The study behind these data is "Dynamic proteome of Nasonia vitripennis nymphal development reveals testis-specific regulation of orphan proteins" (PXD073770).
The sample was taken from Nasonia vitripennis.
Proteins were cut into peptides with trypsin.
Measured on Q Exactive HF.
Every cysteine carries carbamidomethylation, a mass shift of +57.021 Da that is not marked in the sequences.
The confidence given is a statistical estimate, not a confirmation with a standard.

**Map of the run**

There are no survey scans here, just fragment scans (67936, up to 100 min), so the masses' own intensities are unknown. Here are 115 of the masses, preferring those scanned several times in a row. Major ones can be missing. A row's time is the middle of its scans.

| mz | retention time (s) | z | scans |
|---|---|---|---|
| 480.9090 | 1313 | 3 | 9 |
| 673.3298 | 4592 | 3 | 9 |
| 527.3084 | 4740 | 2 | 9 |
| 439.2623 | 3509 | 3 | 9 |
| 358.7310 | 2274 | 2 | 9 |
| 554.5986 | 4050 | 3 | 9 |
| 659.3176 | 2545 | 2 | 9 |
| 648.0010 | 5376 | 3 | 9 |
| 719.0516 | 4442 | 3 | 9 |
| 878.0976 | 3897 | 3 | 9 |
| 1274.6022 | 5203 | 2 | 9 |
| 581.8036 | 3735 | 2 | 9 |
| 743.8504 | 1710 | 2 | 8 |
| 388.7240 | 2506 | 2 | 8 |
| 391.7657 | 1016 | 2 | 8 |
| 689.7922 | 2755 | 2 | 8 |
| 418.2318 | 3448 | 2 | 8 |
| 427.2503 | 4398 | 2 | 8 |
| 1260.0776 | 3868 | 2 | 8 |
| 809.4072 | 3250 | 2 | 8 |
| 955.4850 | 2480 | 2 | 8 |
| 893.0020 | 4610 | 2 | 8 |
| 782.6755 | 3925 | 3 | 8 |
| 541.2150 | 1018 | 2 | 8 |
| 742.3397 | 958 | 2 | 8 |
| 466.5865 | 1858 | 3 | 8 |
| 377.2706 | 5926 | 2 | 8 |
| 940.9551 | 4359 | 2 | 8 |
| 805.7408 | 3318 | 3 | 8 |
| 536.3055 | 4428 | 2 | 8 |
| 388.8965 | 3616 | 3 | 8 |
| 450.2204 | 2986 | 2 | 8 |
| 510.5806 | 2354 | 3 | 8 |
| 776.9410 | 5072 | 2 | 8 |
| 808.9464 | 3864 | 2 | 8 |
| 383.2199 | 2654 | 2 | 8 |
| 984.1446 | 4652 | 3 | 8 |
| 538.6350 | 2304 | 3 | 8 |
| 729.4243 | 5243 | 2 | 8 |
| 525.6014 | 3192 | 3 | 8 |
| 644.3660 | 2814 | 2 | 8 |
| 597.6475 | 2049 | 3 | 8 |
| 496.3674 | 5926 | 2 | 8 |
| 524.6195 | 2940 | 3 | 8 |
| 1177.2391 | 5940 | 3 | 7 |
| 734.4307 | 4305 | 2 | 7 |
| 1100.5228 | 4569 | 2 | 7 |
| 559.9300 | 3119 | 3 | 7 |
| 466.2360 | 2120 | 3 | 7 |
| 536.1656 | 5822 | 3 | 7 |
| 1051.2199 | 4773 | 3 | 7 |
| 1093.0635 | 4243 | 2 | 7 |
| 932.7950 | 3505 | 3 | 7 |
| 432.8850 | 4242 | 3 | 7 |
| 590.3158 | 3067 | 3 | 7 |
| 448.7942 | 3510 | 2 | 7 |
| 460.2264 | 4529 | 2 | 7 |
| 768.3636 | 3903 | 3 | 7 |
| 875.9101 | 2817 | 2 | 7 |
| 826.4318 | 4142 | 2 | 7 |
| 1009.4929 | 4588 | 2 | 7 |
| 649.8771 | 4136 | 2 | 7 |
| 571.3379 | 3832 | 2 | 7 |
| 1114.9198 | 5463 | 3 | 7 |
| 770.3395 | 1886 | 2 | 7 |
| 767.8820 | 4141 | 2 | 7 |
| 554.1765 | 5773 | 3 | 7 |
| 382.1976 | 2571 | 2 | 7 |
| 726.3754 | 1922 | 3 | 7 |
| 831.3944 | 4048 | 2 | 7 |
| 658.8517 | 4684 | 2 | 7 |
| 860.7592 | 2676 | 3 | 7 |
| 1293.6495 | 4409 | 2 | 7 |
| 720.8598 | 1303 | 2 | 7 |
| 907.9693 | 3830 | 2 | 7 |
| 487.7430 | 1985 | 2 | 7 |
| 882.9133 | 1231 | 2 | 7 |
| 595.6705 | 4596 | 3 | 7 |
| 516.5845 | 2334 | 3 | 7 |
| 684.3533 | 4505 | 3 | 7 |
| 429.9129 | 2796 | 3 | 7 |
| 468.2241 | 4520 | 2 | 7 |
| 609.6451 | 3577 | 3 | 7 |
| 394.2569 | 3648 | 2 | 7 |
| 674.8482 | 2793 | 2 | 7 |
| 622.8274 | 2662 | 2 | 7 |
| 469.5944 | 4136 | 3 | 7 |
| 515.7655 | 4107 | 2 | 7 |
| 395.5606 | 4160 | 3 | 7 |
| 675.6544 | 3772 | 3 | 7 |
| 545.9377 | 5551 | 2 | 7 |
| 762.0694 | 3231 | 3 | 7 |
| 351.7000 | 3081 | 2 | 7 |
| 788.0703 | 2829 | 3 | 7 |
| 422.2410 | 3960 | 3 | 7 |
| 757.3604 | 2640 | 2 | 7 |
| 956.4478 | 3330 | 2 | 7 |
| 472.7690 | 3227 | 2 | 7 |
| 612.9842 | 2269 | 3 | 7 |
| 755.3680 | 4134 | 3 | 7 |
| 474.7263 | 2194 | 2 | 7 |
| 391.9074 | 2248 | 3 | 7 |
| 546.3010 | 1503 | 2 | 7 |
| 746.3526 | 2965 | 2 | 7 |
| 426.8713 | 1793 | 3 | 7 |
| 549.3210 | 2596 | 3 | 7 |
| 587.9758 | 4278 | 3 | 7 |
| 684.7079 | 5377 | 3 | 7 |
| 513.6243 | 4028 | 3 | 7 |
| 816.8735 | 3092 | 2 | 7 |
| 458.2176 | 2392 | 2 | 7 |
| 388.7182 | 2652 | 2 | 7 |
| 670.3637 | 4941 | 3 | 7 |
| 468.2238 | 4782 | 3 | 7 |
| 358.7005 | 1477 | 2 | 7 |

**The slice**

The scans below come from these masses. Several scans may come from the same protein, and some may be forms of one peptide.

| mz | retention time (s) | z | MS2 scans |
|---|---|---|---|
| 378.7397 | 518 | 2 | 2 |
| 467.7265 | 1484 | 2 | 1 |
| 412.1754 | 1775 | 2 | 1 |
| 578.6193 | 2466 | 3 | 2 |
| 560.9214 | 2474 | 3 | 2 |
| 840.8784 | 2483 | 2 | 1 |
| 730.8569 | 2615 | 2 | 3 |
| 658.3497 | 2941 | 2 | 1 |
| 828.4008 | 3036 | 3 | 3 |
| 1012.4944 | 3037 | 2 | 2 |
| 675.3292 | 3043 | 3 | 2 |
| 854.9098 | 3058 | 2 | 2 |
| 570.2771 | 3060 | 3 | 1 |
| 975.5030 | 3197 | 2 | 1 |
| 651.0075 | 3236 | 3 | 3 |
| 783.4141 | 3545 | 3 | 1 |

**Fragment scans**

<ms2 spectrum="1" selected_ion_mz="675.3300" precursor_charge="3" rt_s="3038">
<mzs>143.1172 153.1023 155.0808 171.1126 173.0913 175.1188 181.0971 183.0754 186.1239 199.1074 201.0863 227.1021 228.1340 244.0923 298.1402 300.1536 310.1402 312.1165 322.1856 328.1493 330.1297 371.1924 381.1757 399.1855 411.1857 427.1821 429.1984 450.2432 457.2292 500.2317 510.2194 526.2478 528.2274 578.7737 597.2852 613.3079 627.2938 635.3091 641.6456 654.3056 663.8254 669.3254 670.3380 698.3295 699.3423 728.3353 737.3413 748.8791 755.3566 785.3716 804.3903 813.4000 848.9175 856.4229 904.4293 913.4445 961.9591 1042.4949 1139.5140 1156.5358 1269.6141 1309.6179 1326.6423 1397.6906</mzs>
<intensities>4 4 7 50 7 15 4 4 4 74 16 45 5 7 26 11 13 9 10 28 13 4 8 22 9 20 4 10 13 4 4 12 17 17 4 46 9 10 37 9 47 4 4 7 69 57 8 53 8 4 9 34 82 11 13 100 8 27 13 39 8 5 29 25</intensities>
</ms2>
ID: TPEAEVAGLNEGKDYQFR
Certainty: 99%
Assignments:
y7 913.44
y15(2+) 848.92
b2 199.11
y12(2+) 699.34
y5 728.34
y13(2+) 748.88
a2 171.11
y11(2+) 663.83
y4 613.31
PE internal 227.10
y9 1156.54
y17(3+) 641.65
y14(2+) 813.40
y11 1326.64
b3 328.15
y8 1042.49
PEA internal 298.14
y12 1397.69
b4 399.19
PEAE internal 427.18
b5 528.23
y9(2+) 578.77
EA internal 201.09
y1 175.12
y16-18(2+) 904.43
b3-18 310.14
EAE internal 330.13
y9-17 1139.51
y7(2+) 457.23
PEAEV internal 526.25
a3 300.15
y6 856.42
y10(2+) 635.31
y2 322.19
y3 450.24
y14-18(2+) 804.39
EAE-18 internal 312.12
b6 627.29
y17(2+) 961.96
y10 1269.61
b8 755.36
b8-18 737.34
b4-18 381.18
NE internal 244.09
b7 698.33
EA-28 internal 173.09
LN internal 228.13
y11-17 1309.62
a4 371.19
EA-18 internal 183.08
PEAEVA internal 597.29
b2-18 181.10
a5 500.23
p-18(3+) 669.33
GK internal 186.12
EAEV internal 429.20
b5-18 510.22
a7 670.34

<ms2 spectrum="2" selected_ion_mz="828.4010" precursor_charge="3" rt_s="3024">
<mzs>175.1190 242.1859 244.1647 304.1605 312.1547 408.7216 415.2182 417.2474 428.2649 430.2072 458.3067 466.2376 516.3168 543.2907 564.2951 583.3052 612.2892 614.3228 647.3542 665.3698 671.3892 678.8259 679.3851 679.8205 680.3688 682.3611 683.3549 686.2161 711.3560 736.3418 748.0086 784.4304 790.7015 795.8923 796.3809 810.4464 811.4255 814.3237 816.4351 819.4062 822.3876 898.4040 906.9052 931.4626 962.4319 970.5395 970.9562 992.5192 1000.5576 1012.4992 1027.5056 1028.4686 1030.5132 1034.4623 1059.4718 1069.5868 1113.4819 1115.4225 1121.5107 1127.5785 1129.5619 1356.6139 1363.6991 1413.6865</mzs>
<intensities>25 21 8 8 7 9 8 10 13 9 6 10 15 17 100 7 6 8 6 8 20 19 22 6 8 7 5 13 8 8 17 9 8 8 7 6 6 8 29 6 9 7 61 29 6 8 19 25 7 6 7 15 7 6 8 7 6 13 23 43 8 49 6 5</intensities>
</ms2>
ID: LKWDKPEDDGGDPVDHYVIER
Certainty: 99%
Assignments:
y9(2+) 564.30
y16(2+) 906.91
b12 1356.61
y9 1127.58
y6 816.44
y7 931.46
y1 175.12
y19(2+) 1121.51
y5 679.39
b2 242.19
b5 671.39
y12(2+) 678.83
y17(2+) 970.96
y19(3+) 748.01
b4 543.29
y18(2+) 1028.47
y4 516.32
b3 428.26
y7(2+) 466.24
y3 417.25
KWD internal 430.21
p-18(3+) 822.39
y6(2+) 408.72
y13(2+) 736.34
y20(3+) 790.70
y2 304.16
y8 1030.51
y16-17(2+) 898.40
DPV internal 312.15
y17-17(2+) 962.43
b8 1012.50
b11-18(2+) 612.29

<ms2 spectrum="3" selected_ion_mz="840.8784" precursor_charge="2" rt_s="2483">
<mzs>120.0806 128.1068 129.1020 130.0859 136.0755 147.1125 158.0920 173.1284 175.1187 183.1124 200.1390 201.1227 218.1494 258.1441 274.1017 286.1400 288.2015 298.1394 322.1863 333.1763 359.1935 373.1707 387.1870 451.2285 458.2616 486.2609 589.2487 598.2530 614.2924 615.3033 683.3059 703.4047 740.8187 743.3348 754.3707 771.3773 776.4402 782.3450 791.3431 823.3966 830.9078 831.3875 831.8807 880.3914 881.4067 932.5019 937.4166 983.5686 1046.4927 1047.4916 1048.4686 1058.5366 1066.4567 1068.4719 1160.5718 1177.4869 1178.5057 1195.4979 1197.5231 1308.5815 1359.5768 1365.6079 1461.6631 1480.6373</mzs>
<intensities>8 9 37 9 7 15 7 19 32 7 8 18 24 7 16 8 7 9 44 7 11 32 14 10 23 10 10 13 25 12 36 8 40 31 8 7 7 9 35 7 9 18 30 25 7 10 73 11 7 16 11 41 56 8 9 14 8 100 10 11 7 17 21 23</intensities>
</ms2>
ID: VTDGIEEGHEYEFR
Certainty: 99%
Assignments:
y9 1195.50
y7 937.42
y8 1066.46
y2 322.19
y12(2+) 740.82
y11(2+) 683.31
y13(2+) 791.34
y1 175.12
b4 373.17
y5 743.33
y6 880.39
y4 614.29
y12 1480.64
a2 173.13
b2 201.12
y11 1365.61
TDG internal 274.10
TDGI internal 387.19
y9-18 1177.49
y9(2+) 598.25
b6 615.30
y10 1308.58
y9-18(2+) 589.25
y3 451.23
y13-18(2+) 782.35
b3-18 298.14
DGI internal 286.14
F immonium 120.08
b2-18 183.11
y1-17 158.09
Y immonium 136.08
b12 1359.58

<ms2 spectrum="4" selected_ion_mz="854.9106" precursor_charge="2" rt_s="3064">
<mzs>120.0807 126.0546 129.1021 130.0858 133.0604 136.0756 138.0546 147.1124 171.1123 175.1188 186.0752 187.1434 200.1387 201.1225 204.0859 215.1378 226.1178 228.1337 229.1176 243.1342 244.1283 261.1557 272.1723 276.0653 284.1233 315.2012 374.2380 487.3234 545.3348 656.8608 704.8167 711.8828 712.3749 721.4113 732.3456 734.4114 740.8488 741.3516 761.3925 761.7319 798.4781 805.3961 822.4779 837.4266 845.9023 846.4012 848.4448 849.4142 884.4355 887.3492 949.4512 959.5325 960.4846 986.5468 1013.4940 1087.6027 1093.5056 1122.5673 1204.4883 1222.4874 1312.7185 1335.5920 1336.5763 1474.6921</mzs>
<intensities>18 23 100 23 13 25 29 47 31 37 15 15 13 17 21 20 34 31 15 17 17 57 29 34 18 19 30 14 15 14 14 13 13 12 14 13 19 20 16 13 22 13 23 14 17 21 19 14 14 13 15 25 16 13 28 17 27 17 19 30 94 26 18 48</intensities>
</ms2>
ID: IDNEDYHTSFILNK
Certainty: 99%
Assignments:
y1-18 129.10
y2 261.16
y1 147.11
b10 1222.49
y3 374.24
b11 1335.59
Y immonium 136.08
y8 959.53
y1-17 130.09
y7 822.48
p-17(2+) 846.40
y12(2+) M+1 741.35
y12(2+) 740.85
b10-18 1204.49
F immonium 120.08
y2-17 244.13
a2 201.12
p-18(2+) 845.90
b2 229.12
y12-17(2+) 732.35
y4 487.32
b7 887.35
y6 721.41

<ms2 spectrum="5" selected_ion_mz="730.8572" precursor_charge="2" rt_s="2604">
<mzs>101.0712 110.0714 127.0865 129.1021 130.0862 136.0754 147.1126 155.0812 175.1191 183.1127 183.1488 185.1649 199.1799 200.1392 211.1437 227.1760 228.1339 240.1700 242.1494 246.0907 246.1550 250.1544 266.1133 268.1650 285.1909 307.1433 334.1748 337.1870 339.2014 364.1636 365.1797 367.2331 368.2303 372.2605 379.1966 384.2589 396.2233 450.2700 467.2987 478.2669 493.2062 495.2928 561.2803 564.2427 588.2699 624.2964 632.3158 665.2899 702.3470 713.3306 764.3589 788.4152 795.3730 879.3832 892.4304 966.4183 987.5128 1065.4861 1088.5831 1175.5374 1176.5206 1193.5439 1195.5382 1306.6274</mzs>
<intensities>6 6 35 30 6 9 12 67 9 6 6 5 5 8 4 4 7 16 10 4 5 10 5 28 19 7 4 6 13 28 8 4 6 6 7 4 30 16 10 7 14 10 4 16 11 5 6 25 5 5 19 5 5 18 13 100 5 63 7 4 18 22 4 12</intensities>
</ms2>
ID: GPLQVSDVTAEGCK
Certainty: 99%
Assignments:
y9 966.42
b2 155.08
y10 1065.49
a2 127.09
b4 396.22
y1-18 129.10
y3 364.16
b3 268.17
y6 665.29
y11 1193.54
y7 764.36
y8 879.38
y11-17 1176.52
a3 240.17
y5 564.24
y4 493.21
PLQ internal 339.20
y12 1306.63
y1 147.11
y11-18(2+) 588.27
b5 495.29
LQ internal 242.15
b3-18 250.15
a5 467.30
QV-28 internal 200.14
QV internal 228.13
b4-17 379.20
y2 307.14
b5-17 478.27
Q immonium 101.07
PL-28 internal 183.15
y1-17 130.09
a4 368.23
y13(2+) 702.35
PL internal 211.14
y11-18 1175.54

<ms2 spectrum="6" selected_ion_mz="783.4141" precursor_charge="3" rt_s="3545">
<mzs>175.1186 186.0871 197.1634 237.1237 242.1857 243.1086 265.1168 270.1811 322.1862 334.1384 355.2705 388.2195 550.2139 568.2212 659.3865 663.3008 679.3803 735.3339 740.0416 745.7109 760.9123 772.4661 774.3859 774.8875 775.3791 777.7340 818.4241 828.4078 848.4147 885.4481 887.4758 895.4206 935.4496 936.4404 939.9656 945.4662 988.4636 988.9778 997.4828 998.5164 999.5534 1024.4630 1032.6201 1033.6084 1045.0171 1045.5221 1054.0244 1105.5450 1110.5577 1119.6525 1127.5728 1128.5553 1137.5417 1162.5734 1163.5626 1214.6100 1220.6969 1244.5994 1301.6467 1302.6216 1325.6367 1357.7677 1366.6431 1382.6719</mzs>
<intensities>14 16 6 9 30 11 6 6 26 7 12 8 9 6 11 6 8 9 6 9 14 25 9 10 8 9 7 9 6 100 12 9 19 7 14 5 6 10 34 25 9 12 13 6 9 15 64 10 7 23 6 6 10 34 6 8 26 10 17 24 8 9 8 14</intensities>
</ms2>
ID: LKIDNEDYHTSFILNKLER
Certainty: 99%
Assignments:
y17(2+) 1054.02
y16(2+) 997.48
b2 242.19
y10 1220.70
y6 772.47
y9 1119.65
y17-17(2+) 1045.52
y1 175.12
y15(2+) 939.97
y12(2+) 760.91
y8 1032.62
b3 355.27
y5 659.39
y16-17(2+) 988.98
y17-18(2+) 1045.02
b7 828.41
p-17(3+) 777.73
y11 1357.77
y11(2+) 679.38
y13(2+) 818.42
Probably co-isolated: NAGYGGLSLSMEGPSK/2 at m/z 784.37, with b2 186.09, b3 243.11, y4 388.22, y7 735.33, y8 848.41, y9 935.45, y12 1162.57, y13 1325.64

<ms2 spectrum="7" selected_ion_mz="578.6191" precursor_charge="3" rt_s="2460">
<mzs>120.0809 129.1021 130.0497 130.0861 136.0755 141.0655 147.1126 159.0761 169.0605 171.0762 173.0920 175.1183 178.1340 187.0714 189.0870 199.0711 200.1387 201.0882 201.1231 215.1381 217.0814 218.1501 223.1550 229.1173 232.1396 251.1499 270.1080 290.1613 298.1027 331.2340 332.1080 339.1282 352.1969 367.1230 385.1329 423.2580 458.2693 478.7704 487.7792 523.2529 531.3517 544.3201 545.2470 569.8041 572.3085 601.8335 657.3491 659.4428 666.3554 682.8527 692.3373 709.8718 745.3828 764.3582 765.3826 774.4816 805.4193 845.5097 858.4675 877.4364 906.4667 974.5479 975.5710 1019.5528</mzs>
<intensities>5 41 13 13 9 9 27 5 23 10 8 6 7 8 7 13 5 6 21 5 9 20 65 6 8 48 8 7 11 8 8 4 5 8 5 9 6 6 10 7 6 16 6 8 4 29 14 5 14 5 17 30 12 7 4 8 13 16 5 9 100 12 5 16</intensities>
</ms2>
ID: EGESEDLEADKSIIAK
Certainty: 99%
Assignments:
y1-18 129.10
y13(2+) 709.87
y11(2+) 601.83
y1 147.11
b2-18 169.06
y2-17 201.12
y2 218.15
y8 845.51
y10(2+) 544.32
y12(2+) 666.36
y12-18(2+) 657.35
y1-17 130.09
y9 974.55
b3-18 298.10
y9(2+) 487.78
y8(2+) 423.26
SED internal 332.11
y3 331.23
b2 187.07
y5 531.35
y9-18(2+) 478.77
b4-18 385.13
y2-18 200.14
y6 659.44
a2 159.08
y14-18(2+) 765.38

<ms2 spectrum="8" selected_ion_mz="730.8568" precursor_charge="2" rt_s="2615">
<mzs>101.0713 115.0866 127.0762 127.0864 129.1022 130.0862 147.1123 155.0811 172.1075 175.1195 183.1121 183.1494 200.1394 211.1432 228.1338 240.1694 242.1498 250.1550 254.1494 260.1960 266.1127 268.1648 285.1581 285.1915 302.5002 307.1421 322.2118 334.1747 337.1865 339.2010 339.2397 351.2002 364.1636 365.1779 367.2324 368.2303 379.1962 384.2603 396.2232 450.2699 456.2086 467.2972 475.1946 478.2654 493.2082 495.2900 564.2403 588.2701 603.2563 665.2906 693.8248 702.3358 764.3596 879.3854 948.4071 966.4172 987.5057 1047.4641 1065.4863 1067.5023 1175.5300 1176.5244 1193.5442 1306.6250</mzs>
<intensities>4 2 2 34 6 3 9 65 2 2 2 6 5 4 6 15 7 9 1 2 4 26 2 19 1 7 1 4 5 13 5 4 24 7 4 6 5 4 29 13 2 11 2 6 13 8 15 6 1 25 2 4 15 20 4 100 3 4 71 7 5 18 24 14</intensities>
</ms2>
Same precursor as scan 5 and at about the same time. The peaks in common include that scan's y5, y6, y7, y8, y9, y10, y11 and y12.
ID: GPLQVSDVTAEGCK
Certainty: 99%
Assignments:
y9 966.42
y10 1065.49
b2 155.08
a2 127.09
b4 396.22
b3 268.16
y6 665.29
y3 364.16
y11 1193.54
y8 879.39
y11-17 1176.52
y7 764.36
a3 240.17
y5 564.24
y12 1306.63
y4 493.21
PLQ internal 339.20
a5 467.30
b3-18 250.16
y1 147.11
b5 495.29
LQ internal 242.15
y2 307.14
b5-17 478.27
a4 368.23
QV internal 228.13
y11-18(2+) 588.27
y1-18 129.10
PL-28 internal 183.15
b4-17 379.20
y11-18 1175.53
QV-28 internal 200.14
y9-18 948.41
PL internal 211.14
Q immonium 101.07
y1-17 130.09
y4-18 475.19
y13-17(2+) 693.82

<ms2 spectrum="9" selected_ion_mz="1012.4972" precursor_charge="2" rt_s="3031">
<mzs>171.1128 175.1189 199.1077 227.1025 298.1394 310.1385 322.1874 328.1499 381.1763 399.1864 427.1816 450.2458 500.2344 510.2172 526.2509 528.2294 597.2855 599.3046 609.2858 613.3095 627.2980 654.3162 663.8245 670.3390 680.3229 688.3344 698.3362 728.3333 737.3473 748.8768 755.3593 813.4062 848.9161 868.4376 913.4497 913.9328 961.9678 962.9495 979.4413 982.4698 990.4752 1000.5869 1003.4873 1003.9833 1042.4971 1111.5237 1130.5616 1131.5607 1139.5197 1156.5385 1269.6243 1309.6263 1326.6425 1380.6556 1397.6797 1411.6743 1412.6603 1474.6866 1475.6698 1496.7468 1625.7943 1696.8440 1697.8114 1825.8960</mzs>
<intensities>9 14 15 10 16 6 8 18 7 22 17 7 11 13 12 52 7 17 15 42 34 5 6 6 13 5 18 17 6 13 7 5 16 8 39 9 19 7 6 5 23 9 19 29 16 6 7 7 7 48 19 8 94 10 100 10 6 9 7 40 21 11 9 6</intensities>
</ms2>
The same neutral mass as scan 1, in a different charge state and at about the same time. Recurring here: scan 1's y10, y11, y11(2+), y12, y13(2+), y14(2+), y15(2+) and y17(2+).
ID: TPEAEVAGLNEGKDYQFR
Certainty: 90%
Assignments:
y12 1397.68
y11 1326.64
b5 528.23
y9 1156.54
y4 613.31
y13 1496.75
y7 913.45
b6 627.30
p-17(2+) 1003.98
b4 399.19
y14 1625.79
y10 1269.62
y17(2+) 961.97
p-18(2+) 1003.49
b7 698.34
b3 328.15
PEAE internal 427.18
y5 728.33
a6 599.30
y8 1042.50
PEA internal 298.14
y15(2+) 848.92
b2 199.11
b6-18 609.29
y1 175.12
b5-18 510.22
b7-18 680.32
y13(2+) 748.88
PEAEV internal 526.25
y15 1696.84
a5 500.23
b14 1411.67
y12-17 1380.66
PE internal 227.10
a2 171.11
b9 868.44
y2 322.19
y11-17 1309.63
b8 755.36
PEAEVA internal 597.29
y9-17 1139.52
y3 450.25
b4-18 381.18
y11(2+) 663.82
b8-18 737.35
b3-18 310.14
a7 670.34
b11 1111.52
y14(2+) 813.41

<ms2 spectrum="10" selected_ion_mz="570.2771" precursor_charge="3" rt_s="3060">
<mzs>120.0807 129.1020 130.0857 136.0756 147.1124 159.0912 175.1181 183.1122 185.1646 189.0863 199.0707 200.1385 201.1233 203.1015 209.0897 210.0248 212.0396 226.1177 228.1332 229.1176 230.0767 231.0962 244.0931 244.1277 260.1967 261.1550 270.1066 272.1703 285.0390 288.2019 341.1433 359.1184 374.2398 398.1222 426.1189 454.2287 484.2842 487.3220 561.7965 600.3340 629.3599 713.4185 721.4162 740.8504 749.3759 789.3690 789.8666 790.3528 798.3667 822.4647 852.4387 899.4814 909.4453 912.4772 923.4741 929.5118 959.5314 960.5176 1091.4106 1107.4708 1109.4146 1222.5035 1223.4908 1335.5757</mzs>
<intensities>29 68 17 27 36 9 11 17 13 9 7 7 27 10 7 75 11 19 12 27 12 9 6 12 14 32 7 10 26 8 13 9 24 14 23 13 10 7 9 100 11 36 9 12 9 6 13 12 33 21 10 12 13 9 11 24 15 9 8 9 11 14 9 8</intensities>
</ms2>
Same neutral mass as scan 4, in a different charge state and at about the same time. The peaks in common include that scan's y1, y2, y3, y4, y6, y7, y8 and y12(2+).
ID: IDNEDYHTSFILNK
Certainty: 99%
Assignments:
y1-18 129.10
y1 147.11
y13(2+) 798.37
y2 261.16
F immonium 120.08
a2 201.12
b2 229.12
Y immonium 136.08
y3 374.24
y7 822.46
y1-17 130.09
y8 959.53
b10 1222.50
y13-17(2+) 789.87
y12(2+) 740.85
y2-17 244.13
DNE internal 359.12
y9(2+) 561.80
y6 721.42
b11 1335.58
y4 487.32
y13-18(2+) 789.37

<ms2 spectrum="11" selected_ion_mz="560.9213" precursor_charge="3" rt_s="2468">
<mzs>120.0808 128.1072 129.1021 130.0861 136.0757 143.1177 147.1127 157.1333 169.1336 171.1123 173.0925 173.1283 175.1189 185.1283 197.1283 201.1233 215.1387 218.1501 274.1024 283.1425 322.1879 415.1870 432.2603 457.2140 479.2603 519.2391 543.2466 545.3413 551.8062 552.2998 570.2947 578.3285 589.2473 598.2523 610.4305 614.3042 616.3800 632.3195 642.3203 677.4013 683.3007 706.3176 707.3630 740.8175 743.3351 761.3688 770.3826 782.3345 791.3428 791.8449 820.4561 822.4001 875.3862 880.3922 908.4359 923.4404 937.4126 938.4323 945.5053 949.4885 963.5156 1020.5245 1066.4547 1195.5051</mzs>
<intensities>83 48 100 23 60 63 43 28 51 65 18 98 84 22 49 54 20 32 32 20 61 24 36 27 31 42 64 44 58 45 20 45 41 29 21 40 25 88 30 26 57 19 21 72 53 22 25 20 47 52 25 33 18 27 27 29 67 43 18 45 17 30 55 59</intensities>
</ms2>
The same neutral mass as scan 3, in a different charge state and at about the same time. The peaks in common include that scan's y6, y7, y8, y9, y9(2+), y11(2+), y12(2+) and y13(2+).
ID: VTDGIEEGHEYEFR
Certainty: 99%
Assignments:
a2 173.13
y1 175.12
F immonium 120.08
y12(2+) 740.82
y7 937.41
y2 322.19
Y immonium 136.08
y9 1195.51
y11(2+) 683.30
y8 1066.45
b2 201.12
y5 743.34
y13(2+) M+1 791.84
y13(2+) 791.34
b9 938.43
y9-18(2+) 589.25
TDG internal 274.10
y9(2+) 598.25
y6 880.39
y13-18(2+) 782.33

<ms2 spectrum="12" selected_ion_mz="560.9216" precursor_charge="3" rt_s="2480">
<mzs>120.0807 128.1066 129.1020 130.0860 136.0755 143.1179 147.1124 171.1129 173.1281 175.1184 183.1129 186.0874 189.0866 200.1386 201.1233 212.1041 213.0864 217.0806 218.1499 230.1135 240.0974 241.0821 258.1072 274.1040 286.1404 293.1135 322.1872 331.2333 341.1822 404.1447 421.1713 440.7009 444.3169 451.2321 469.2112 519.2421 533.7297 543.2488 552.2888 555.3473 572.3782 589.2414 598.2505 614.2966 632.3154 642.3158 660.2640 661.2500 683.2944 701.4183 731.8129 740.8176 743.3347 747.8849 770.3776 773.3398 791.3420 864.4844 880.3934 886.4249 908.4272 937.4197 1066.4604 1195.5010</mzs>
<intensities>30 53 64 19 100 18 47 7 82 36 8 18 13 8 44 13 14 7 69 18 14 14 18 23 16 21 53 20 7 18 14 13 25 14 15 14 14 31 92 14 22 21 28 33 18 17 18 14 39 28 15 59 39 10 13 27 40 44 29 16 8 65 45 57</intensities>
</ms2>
Same neutral mass as scan 3, in a different charge state and at about the same time. Recurring here: that scan's y5, y6, y7, y8, y9, y9(2+), y12(2+) and y13(2+).
ID: VTDGIEEGHEYEFR
Certainty: 99%
Assignments:
Y immonium 136.08
a2 173.13
y7 937.42
y12(2+) 740.82
y9 1195.50
y2 322.19
y8 1066.46
b2 201.12
y13(2+) 791.34
y5 743.33
y1 175.12
y4 614.30
F immonium 120.08
y6 880.39
y9(2+) 598.25
TDG internal 274.10
y9-18(2+) 589.24
EY internal 293.11
GI-28 internal 143.12
DGI internal 286.14
y12-18(2+) 731.81
y7(2+) 469.21
y3 451.23
y8(2+) 533.73
TD-28 internal 189.09
y6(2+) 440.70
b2-18 183.11
TD internal 217.08
GI internal 171.11
Probably co-isolated: QEYEQLIAK/2 at m/z 561.30, with y1 147.11, y2 218.15, b2 258.11, y3 331.23, b3 421.17, y4 444.32, y5 572.38, y6 701.42, y7 864.48

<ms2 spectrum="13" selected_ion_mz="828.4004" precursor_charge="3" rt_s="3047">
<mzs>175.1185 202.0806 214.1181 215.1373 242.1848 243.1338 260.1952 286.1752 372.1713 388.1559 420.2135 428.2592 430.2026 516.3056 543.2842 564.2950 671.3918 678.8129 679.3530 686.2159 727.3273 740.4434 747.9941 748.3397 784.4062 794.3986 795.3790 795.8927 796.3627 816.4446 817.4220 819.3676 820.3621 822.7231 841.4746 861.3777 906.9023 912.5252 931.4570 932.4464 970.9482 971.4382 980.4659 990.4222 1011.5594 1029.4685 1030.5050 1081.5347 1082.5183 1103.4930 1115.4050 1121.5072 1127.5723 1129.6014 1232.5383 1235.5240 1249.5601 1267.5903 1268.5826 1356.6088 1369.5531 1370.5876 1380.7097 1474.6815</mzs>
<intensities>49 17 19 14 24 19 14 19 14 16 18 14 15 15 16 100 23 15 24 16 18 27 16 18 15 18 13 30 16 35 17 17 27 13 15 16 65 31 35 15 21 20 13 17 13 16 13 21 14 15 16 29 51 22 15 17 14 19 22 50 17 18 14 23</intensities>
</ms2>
The same precursor as scan 2 and at about the same time. Recurring here: that scan's y4, y6, y7, y9, y9(2+), y16(2+), y17(2+) and y19(2+).
ID: LKWDKPEDDGGDPVDHYVIER
Certainty: 99%
Assignments:
y9(2+) 564.30
y16(2+) 906.90
y9 1127.57
b12 1356.61
y1 175.12
y6 816.44
y7 931.46
y19(2+) 1121.51
b2 242.18
b5 671.39
y17(2+) 970.95
b19-18(2+) 1081.53
IE internal 243.13
b13(2+) 727.33
b4 543.28
y4 516.31
b12(2+) 678.81
b3 428.26
IE-28 internal 215.14
p-17(3+) 822.72

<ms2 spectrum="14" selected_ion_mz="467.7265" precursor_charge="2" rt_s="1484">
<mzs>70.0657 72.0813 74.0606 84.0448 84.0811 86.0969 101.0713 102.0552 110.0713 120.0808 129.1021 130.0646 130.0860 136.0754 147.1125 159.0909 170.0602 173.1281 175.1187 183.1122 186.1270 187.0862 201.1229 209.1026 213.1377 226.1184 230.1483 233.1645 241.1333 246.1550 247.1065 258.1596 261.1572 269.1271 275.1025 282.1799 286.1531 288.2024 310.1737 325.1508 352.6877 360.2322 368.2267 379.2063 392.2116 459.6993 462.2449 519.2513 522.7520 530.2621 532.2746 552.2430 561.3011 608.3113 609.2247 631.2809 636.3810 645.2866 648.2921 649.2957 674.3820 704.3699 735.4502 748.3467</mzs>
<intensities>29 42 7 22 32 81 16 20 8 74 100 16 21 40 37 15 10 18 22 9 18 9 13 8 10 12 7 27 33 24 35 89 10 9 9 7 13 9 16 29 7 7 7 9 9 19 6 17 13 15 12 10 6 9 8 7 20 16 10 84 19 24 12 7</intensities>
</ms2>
ID: WVPCGTSK
Certainty: 99%
Assignments:
y1-18 129.10
a2 258.16
y6 649.30
V immonium 72.08
y1 147.11
K-17 immonium 84.08
P immonium 70.07
y6(2+) 325.15
y1-17 130.09
W immonium 159.09
b2 286.15
y5 552.24
y4 392.21
T immonium 74.06
y6-18 631.28

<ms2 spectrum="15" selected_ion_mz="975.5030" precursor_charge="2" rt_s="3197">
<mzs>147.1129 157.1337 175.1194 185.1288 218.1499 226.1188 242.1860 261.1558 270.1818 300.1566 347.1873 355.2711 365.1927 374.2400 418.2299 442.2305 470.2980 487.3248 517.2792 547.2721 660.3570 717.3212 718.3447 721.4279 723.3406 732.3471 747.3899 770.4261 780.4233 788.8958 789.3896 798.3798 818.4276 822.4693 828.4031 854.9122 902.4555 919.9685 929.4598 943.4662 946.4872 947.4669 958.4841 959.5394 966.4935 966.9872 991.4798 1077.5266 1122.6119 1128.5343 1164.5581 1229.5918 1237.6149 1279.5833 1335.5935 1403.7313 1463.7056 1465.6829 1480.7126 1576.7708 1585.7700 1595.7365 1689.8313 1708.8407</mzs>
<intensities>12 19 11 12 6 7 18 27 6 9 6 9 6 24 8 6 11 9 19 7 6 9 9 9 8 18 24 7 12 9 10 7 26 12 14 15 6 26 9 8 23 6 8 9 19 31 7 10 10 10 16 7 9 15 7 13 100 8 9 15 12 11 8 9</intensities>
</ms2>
Against scan 10, this peptide measures about 241.18 Da heavier. Shared peaks include that scan's y1, y2, y3, y4, y6, y7, y8 and y13(2+). Moved by the same mass: scan 10's b2 to 470.30 (b4 here), b10 to 1463.71 (b12 here), b11 to 1576.77 (b13 here).
ID: LKIDNEDYHTSFILNK
Certainty: 99%
Assignments:
b12 1463.71
p-17(2+) 966.99
y2 261.16
y3 374.24
p-18(2+) 966.49
b12(2+) 732.35
b2 242.19
b13 1576.77
y14(2+) 854.91
b7 828.40
y7 822.47
y1 147.11
y13 1595.74
b4 470.30
b9 1128.53
y9 1122.61
y12 1480.71
b3 355.27
y6 721.43
y8 959.54
y10 1237.61
y4 487.32
b13(2+) 788.90
y14 1708.84
b14 1689.83
b12-18(2+) 723.34
b10 1229.59
y13(2+) 798.38
b8 991.48
b15(2+) 902.46

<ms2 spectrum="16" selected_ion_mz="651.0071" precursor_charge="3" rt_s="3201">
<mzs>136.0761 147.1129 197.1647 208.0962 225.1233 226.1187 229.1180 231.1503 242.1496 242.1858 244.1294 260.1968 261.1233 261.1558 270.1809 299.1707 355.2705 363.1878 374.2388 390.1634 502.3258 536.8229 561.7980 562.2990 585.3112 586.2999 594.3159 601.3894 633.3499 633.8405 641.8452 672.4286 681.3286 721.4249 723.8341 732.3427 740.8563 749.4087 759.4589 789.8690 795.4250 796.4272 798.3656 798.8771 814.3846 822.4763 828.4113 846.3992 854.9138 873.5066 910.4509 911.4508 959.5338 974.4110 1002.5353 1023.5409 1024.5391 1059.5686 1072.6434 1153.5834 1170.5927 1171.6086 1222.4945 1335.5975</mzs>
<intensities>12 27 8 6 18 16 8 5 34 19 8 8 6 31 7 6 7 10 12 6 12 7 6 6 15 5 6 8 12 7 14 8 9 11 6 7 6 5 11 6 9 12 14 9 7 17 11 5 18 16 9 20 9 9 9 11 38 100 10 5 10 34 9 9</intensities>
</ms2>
ID: LKIDNEDYHTSFILNK isolated at M+1
Certainty: 99%
Assignments:
y2 261.16
y1 147.11
b2 242.19
y14(2+) 854.91
y7 822.48
y13(2+) 798.37
y3 374.24
Y immonium 136.08
b7 828.41
y6 721.42
y15-17(2+) 910.45
y8 959.53
y2-17 244.13
b3 355.27
b12(2+) 732.34
y12(2+) 740.86
y9(2+) M+1 562.30
b12-17(2+) 723.83
y9(2+) 561.80
y14-17(2+) 846.40

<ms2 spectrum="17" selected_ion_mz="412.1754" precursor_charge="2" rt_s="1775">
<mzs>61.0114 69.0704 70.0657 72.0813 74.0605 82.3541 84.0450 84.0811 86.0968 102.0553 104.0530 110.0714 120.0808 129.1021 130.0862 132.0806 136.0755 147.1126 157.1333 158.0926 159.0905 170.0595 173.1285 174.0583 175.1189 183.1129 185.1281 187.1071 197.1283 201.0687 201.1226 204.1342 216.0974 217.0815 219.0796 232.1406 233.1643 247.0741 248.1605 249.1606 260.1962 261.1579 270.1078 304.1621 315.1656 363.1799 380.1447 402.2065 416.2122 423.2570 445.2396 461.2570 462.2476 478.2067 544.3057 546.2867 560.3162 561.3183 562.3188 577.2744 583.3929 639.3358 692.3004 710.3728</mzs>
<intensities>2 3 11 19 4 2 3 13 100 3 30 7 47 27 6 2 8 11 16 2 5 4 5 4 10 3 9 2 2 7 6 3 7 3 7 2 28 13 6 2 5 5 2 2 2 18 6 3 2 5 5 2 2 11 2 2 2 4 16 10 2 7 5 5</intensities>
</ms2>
ID: MDVDMGR
Certainty: 99%
Assignments:
M immonium 104.05
V immonium 72.08
y3 363.18
b2 247.07
y4 478.21
y5 577.27
y1 175.12
a2 219.08
y6 692.30
y2 232.14
y1-17 158.09

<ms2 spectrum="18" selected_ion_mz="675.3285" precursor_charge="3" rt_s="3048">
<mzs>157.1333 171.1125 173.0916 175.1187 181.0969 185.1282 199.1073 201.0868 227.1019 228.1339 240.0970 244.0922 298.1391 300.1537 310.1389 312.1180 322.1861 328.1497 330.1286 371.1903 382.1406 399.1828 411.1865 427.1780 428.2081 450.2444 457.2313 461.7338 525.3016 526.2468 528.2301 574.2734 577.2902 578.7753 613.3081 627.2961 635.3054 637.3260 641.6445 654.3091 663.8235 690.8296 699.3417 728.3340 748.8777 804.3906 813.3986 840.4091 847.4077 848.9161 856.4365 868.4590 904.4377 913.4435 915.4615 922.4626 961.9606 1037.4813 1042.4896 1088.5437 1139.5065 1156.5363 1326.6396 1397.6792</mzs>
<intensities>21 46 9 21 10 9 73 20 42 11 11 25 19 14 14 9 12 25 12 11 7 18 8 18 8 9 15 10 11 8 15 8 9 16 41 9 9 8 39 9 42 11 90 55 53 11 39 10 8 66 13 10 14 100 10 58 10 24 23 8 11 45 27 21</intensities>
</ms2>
Same precursor as scan 1 and at about the same time. Shared peaks include that scan's y11(2+), y12, y12(2+), y13(2+), y14(2+), y15(2+), y17(2+) and y17(3+).
ID: TPEAEVAGLNEGKDYQFR
Certainty: 99%
Assignments:
y7 913.44
y12(2+) 699.34
b2 199.11
y15(2+) 848.92
y5 728.33
y13(2+) 748.88
a2 171.11
y9 1156.54
PE internal 227.10
y11(2+) 663.82
y4 613.31
y17(3+) 641.64
y14(2+) 813.40
y11 1326.64
NE internal 244.09
b3 328.15
y8 1042.49
y12 1397.68
y1 175.12
EA internal 201.09
PEA internal 298.14
b4 399.18
PEAE internal 427.18
y9(2+) 578.78
y7(2+) 457.23
b5 528.23
a3 300.15
y16-18(2+) 904.44
b3-18 310.14
y6 856.44
EAE internal 330.13
y2 322.19
y9-17 1139.51
y14-18(2+) 804.39
a4 371.19
y12-17(2+) 690.83
LN internal 228.13
y15-17(2+) 840.41
y17(2+) 961.96
b2-18 181.10
b6 627.30
EAE-18 internal 312.12
EA-28 internal 173.09
y3 450.24
PEAEV internal 526.25

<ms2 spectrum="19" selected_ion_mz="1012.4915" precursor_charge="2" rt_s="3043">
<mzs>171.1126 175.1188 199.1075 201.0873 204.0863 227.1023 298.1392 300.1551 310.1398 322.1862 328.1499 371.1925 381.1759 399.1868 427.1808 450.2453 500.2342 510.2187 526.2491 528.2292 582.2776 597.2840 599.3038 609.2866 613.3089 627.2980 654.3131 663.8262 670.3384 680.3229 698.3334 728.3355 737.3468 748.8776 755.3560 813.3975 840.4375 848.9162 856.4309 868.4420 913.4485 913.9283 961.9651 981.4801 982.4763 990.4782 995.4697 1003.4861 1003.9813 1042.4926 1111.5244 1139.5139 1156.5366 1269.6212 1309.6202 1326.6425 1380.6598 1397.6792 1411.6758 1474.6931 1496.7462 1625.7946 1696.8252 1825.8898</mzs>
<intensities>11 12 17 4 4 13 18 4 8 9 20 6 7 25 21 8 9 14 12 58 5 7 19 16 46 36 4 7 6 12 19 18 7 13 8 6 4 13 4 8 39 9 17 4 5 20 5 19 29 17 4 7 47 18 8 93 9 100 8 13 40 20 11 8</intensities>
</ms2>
Same neutral mass as scan 1, in a different charge state and at about the same time. Shared peaks include that scan's y10, y11, y11(2+), y12, y13(2+), y14(2+), y15(2+) and y17(2+).
ID: TPEAEVAGLNEGKDYQFR
Certainty: 99%
Assignments:
y12 1397.68
y11 1326.64
b5 528.23
y9 1156.54
y4 613.31
y13 1496.75
y7 913.45
b6 627.30
p-17(2+) 1003.98
b4 399.19
PEAE internal 427.18
y14 1625.79
b3 328.15
a6 599.30
b7 698.33
p-18(2+) 1003.49
PEA internal 298.14
y10 1269.62
y5 728.34
y8 1042.49
y17(2+) 961.97
b2 199.11
b6-18 609.29
b5-18 510.22
PE internal 227.10
y15(2+) 848.92
y13(2+) 748.88
y1 175.12
PEAEV internal 526.25
b7-18 680.32
a2 171.11
y15 1696.83
a5 500.23
y2 322.19
y12-17 1380.66
b9 868.44
b3-18 310.14
y11-17 1309.62
b8 755.36
b14 1411.68
y3 450.25
b8-18 737.35
y11(2+) 663.83
PEAEVA internal 597.28
b4-18 381.18
y9-17 1139.51
a7 670.34
y14(2+) 813.40
a4 371.19
b10 982.48
EA internal 201.09
y6 856.43
b11 1111.52
a3 300.16

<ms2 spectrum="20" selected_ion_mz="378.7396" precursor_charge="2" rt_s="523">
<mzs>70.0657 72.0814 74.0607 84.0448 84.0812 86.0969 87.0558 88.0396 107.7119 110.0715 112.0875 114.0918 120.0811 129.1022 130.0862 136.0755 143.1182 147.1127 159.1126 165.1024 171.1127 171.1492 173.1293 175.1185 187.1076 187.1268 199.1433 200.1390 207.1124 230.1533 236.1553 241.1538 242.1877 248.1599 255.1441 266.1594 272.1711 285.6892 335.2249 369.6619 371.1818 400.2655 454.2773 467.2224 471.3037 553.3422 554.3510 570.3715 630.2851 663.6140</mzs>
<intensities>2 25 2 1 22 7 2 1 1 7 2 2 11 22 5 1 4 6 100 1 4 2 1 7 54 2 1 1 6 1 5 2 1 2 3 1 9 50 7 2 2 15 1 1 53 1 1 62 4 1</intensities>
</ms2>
ID: SVVAKPR
Certainty: 95%
Assignments:
a2 159.11
y5 570.37
b2 187.11
y4 471.30
y5(2+) 285.69
V immonium 72.08
K-17 immonium 84.08
y3 400.27
y2 272.17
y1 175.12
y6(2+) 335.22
y4(2+) 236.16
VA internal 171.11
VA-28 internal 143.12
y2-17 255.14
P immonium 70.07
R-17 immonium 112.09
VV-28 internal 171.15
AK internal 200.14
y4-17 454.28
VV internal 199.14
y5-17 553.34

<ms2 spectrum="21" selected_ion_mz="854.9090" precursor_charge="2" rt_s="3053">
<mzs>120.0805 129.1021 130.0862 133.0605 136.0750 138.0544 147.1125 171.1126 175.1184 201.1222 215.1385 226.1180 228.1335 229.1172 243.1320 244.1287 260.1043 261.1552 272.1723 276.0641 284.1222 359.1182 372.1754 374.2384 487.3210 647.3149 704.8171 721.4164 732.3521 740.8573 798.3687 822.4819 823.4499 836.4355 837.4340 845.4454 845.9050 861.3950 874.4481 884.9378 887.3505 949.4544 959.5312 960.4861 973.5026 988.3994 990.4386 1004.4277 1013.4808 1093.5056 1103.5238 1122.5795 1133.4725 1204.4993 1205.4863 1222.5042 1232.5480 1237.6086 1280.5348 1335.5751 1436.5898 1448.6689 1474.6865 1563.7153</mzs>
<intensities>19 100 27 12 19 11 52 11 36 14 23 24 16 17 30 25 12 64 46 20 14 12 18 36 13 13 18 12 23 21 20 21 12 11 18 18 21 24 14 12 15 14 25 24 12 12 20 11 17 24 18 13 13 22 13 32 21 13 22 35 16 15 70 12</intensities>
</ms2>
Same precursor as scan 4 and at about the same time. Recurring here: that scan's y1, y2, y3, y4, y6, y7, y8 and y12(2+).
ID: IDNEDYHTSFILNK
Certainty: 99%
Assignments:
y1-18 129.10
y2 261.16
y1 147.11
y3 374.24
b11 1335.58
b10 1222.50
y1-17 130.09
y8 959.53
y2-17 244.13
y12-17(2+) 732.35
b10-18 1204.50
y7 822.48
p-18(2+) 845.91
y12(2+) 740.86
y13(2+) 798.37
Y immonium 136.08
F immonium 120.08
b2 229.12
LN internal 228.13
b12 1448.67
b7 887.35
a2 201.12
y9 1122.58
b10-17 1205.49
y4 487.32
y10 1237.61
DNE internal 359.12
b8 988.40
y6 721.42

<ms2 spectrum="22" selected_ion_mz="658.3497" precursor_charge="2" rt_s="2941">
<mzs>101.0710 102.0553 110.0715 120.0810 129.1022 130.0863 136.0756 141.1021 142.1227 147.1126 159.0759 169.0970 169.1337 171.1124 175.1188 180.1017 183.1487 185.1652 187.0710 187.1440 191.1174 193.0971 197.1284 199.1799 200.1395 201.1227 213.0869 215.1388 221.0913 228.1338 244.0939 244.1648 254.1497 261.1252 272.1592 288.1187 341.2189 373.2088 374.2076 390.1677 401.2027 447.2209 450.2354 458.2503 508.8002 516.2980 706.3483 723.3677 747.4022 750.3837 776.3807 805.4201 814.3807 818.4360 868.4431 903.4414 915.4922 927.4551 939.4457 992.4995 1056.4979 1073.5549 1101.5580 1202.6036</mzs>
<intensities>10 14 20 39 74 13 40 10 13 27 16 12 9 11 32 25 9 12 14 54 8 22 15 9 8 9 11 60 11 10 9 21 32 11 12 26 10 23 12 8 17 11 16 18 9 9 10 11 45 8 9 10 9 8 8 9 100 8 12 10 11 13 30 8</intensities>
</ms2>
ID: ITGEPAPTVTW[Oxidation]K
Certainty: 75%
Assignments:
y8 915.49
y1-18 129.10
b2 215.14
a2 187.14
y6 747.40
b3-18 254.15
y10 1101.56
y1 147.11
TGE internal 288.12
a4 373.21
a3 244.16
y8(2+) 458.25
b4 401.20
TG internal 159.08
y3 450.24
b2-18 197.13
GE internal 187.07
E immonium 102.06
y1-17 130.09
PA internal 169.10
b3 272.16
y6(2+) 374.21
PA-28 internal 141.10
TV internal 201.12
y7 818.44
y11 1202.60

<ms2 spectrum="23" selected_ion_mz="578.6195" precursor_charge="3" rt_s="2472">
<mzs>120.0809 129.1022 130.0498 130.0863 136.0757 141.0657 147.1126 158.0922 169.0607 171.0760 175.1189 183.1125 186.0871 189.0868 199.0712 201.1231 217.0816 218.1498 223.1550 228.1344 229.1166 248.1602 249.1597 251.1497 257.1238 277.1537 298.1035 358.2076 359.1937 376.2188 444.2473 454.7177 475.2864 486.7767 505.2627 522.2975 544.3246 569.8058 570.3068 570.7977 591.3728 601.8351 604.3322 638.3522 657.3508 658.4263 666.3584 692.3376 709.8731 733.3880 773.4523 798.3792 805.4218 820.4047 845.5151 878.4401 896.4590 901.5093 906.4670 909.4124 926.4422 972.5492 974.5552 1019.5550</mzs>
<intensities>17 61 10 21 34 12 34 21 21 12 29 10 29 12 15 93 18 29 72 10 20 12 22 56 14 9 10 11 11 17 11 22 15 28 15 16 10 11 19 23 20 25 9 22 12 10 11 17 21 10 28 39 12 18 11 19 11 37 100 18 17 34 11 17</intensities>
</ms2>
Same precursor as scan 7 and at about the same time. Shared peaks include that scan's y1, y2, y8, y9, y10(2+), y11(2+), y12(2+) and y13(2+).
ID: EGESEDLEADKSIIAK
Certainty: 99%
Assignments:
y2-17 201.12
y1-18 129.10
y1 147.11
y2 218.15
y11(2+) 601.84
y1-17 130.09
b2-18 169.06
y13(2+) 709.87
y12-18(2+) 657.35
y8 845.52
DKSI internal 444.25
y12(2+) 666.36
y9 974.56
y10(2+) 544.32
b3-18 298.10

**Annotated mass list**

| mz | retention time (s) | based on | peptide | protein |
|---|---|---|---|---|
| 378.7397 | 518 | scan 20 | SVVAKPR | non-specific serine/threonine protein kinase (A0A7M7T6N7) |
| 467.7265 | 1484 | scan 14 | WVPCGTSK | non-specific serine/threonine protein kinase (A0A7M7T6N7) |
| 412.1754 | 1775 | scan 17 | MDVDMGR | non-specific serine/threonine protein kinase (A0A7M7T6N7) |
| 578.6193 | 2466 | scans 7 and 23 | EGESEDLEADKSIIAK | non-specific serine/threonine protein kinase (A0A7M7T6N7) |
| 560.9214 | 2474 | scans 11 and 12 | VTDGIEEGHEYEFR | non-specific serine/threonine protein kinase (A0A7M7T6N7) |
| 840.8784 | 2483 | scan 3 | VTDGIEEGHEYEFR | non-specific serine/threonine protein kinase (A0A7M7T6N7) |
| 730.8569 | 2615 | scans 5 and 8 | GPLQVSDVTAEGCK | non-specific serine/threonine protein kinase (A0A7M7T6N7) |
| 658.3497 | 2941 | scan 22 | ITGEPAPTVTW[Oxidation]K (uncertain) | non-specific serine/threonine protein kinase (A0A7M7T6N7), if the peptide is right |
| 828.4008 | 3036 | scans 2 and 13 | LKWDKPEDDGGDPVDHYVIER | non-specific serine/threonine protein kinase (A0A7M7T6N7) |
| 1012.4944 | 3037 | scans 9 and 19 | TPEAEVAGLNEGKDYQFR | non-specific serine/threonine protein kinase (A0A7M7T6N7) |
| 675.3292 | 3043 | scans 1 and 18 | TPEAEVAGLNEGKDYQFR | non-specific serine/threonine protein kinase (A0A7M7T6N7) |
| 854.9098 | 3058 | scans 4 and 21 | IDNEDYHTSFILNK | non-specific serine/threonine protein kinase (A0A7M7T6N7) |
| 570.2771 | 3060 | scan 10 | IDNEDYHTSFILNK | non-specific serine/threonine protein kinase (A0A7M7T6N7) |
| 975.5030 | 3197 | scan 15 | LKIDNEDYHTSFILNK | non-specific serine/threonine protein kinase (A0A7M7T6N7) |
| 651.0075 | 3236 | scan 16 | LKIDNEDYHTSFILNK isolated at M+1 | non-specific serine/threonine protein kinase (A0A7M7T6N7) |
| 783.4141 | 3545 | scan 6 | LKIDNEDYHTSFILNKLER | non-specific serine/threonine protein kinase (A0A7M7T6N7) |

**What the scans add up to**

- Scans 1, 2, 3, 4, 5, 6, 7, 8, 9, 10, 11, 12, 13, 14, 15, 16, 17, 18, 19, 20, 21 and 23: 11 peptides of non-specific serine/threonine protein kinase (A0A7M7T6N7). These scans cover residues 4127-4142, 4209-4222, 4240-4246, 4297-4315 and 4349-4416 of its 9453 residues. Scan 22 may belong here too.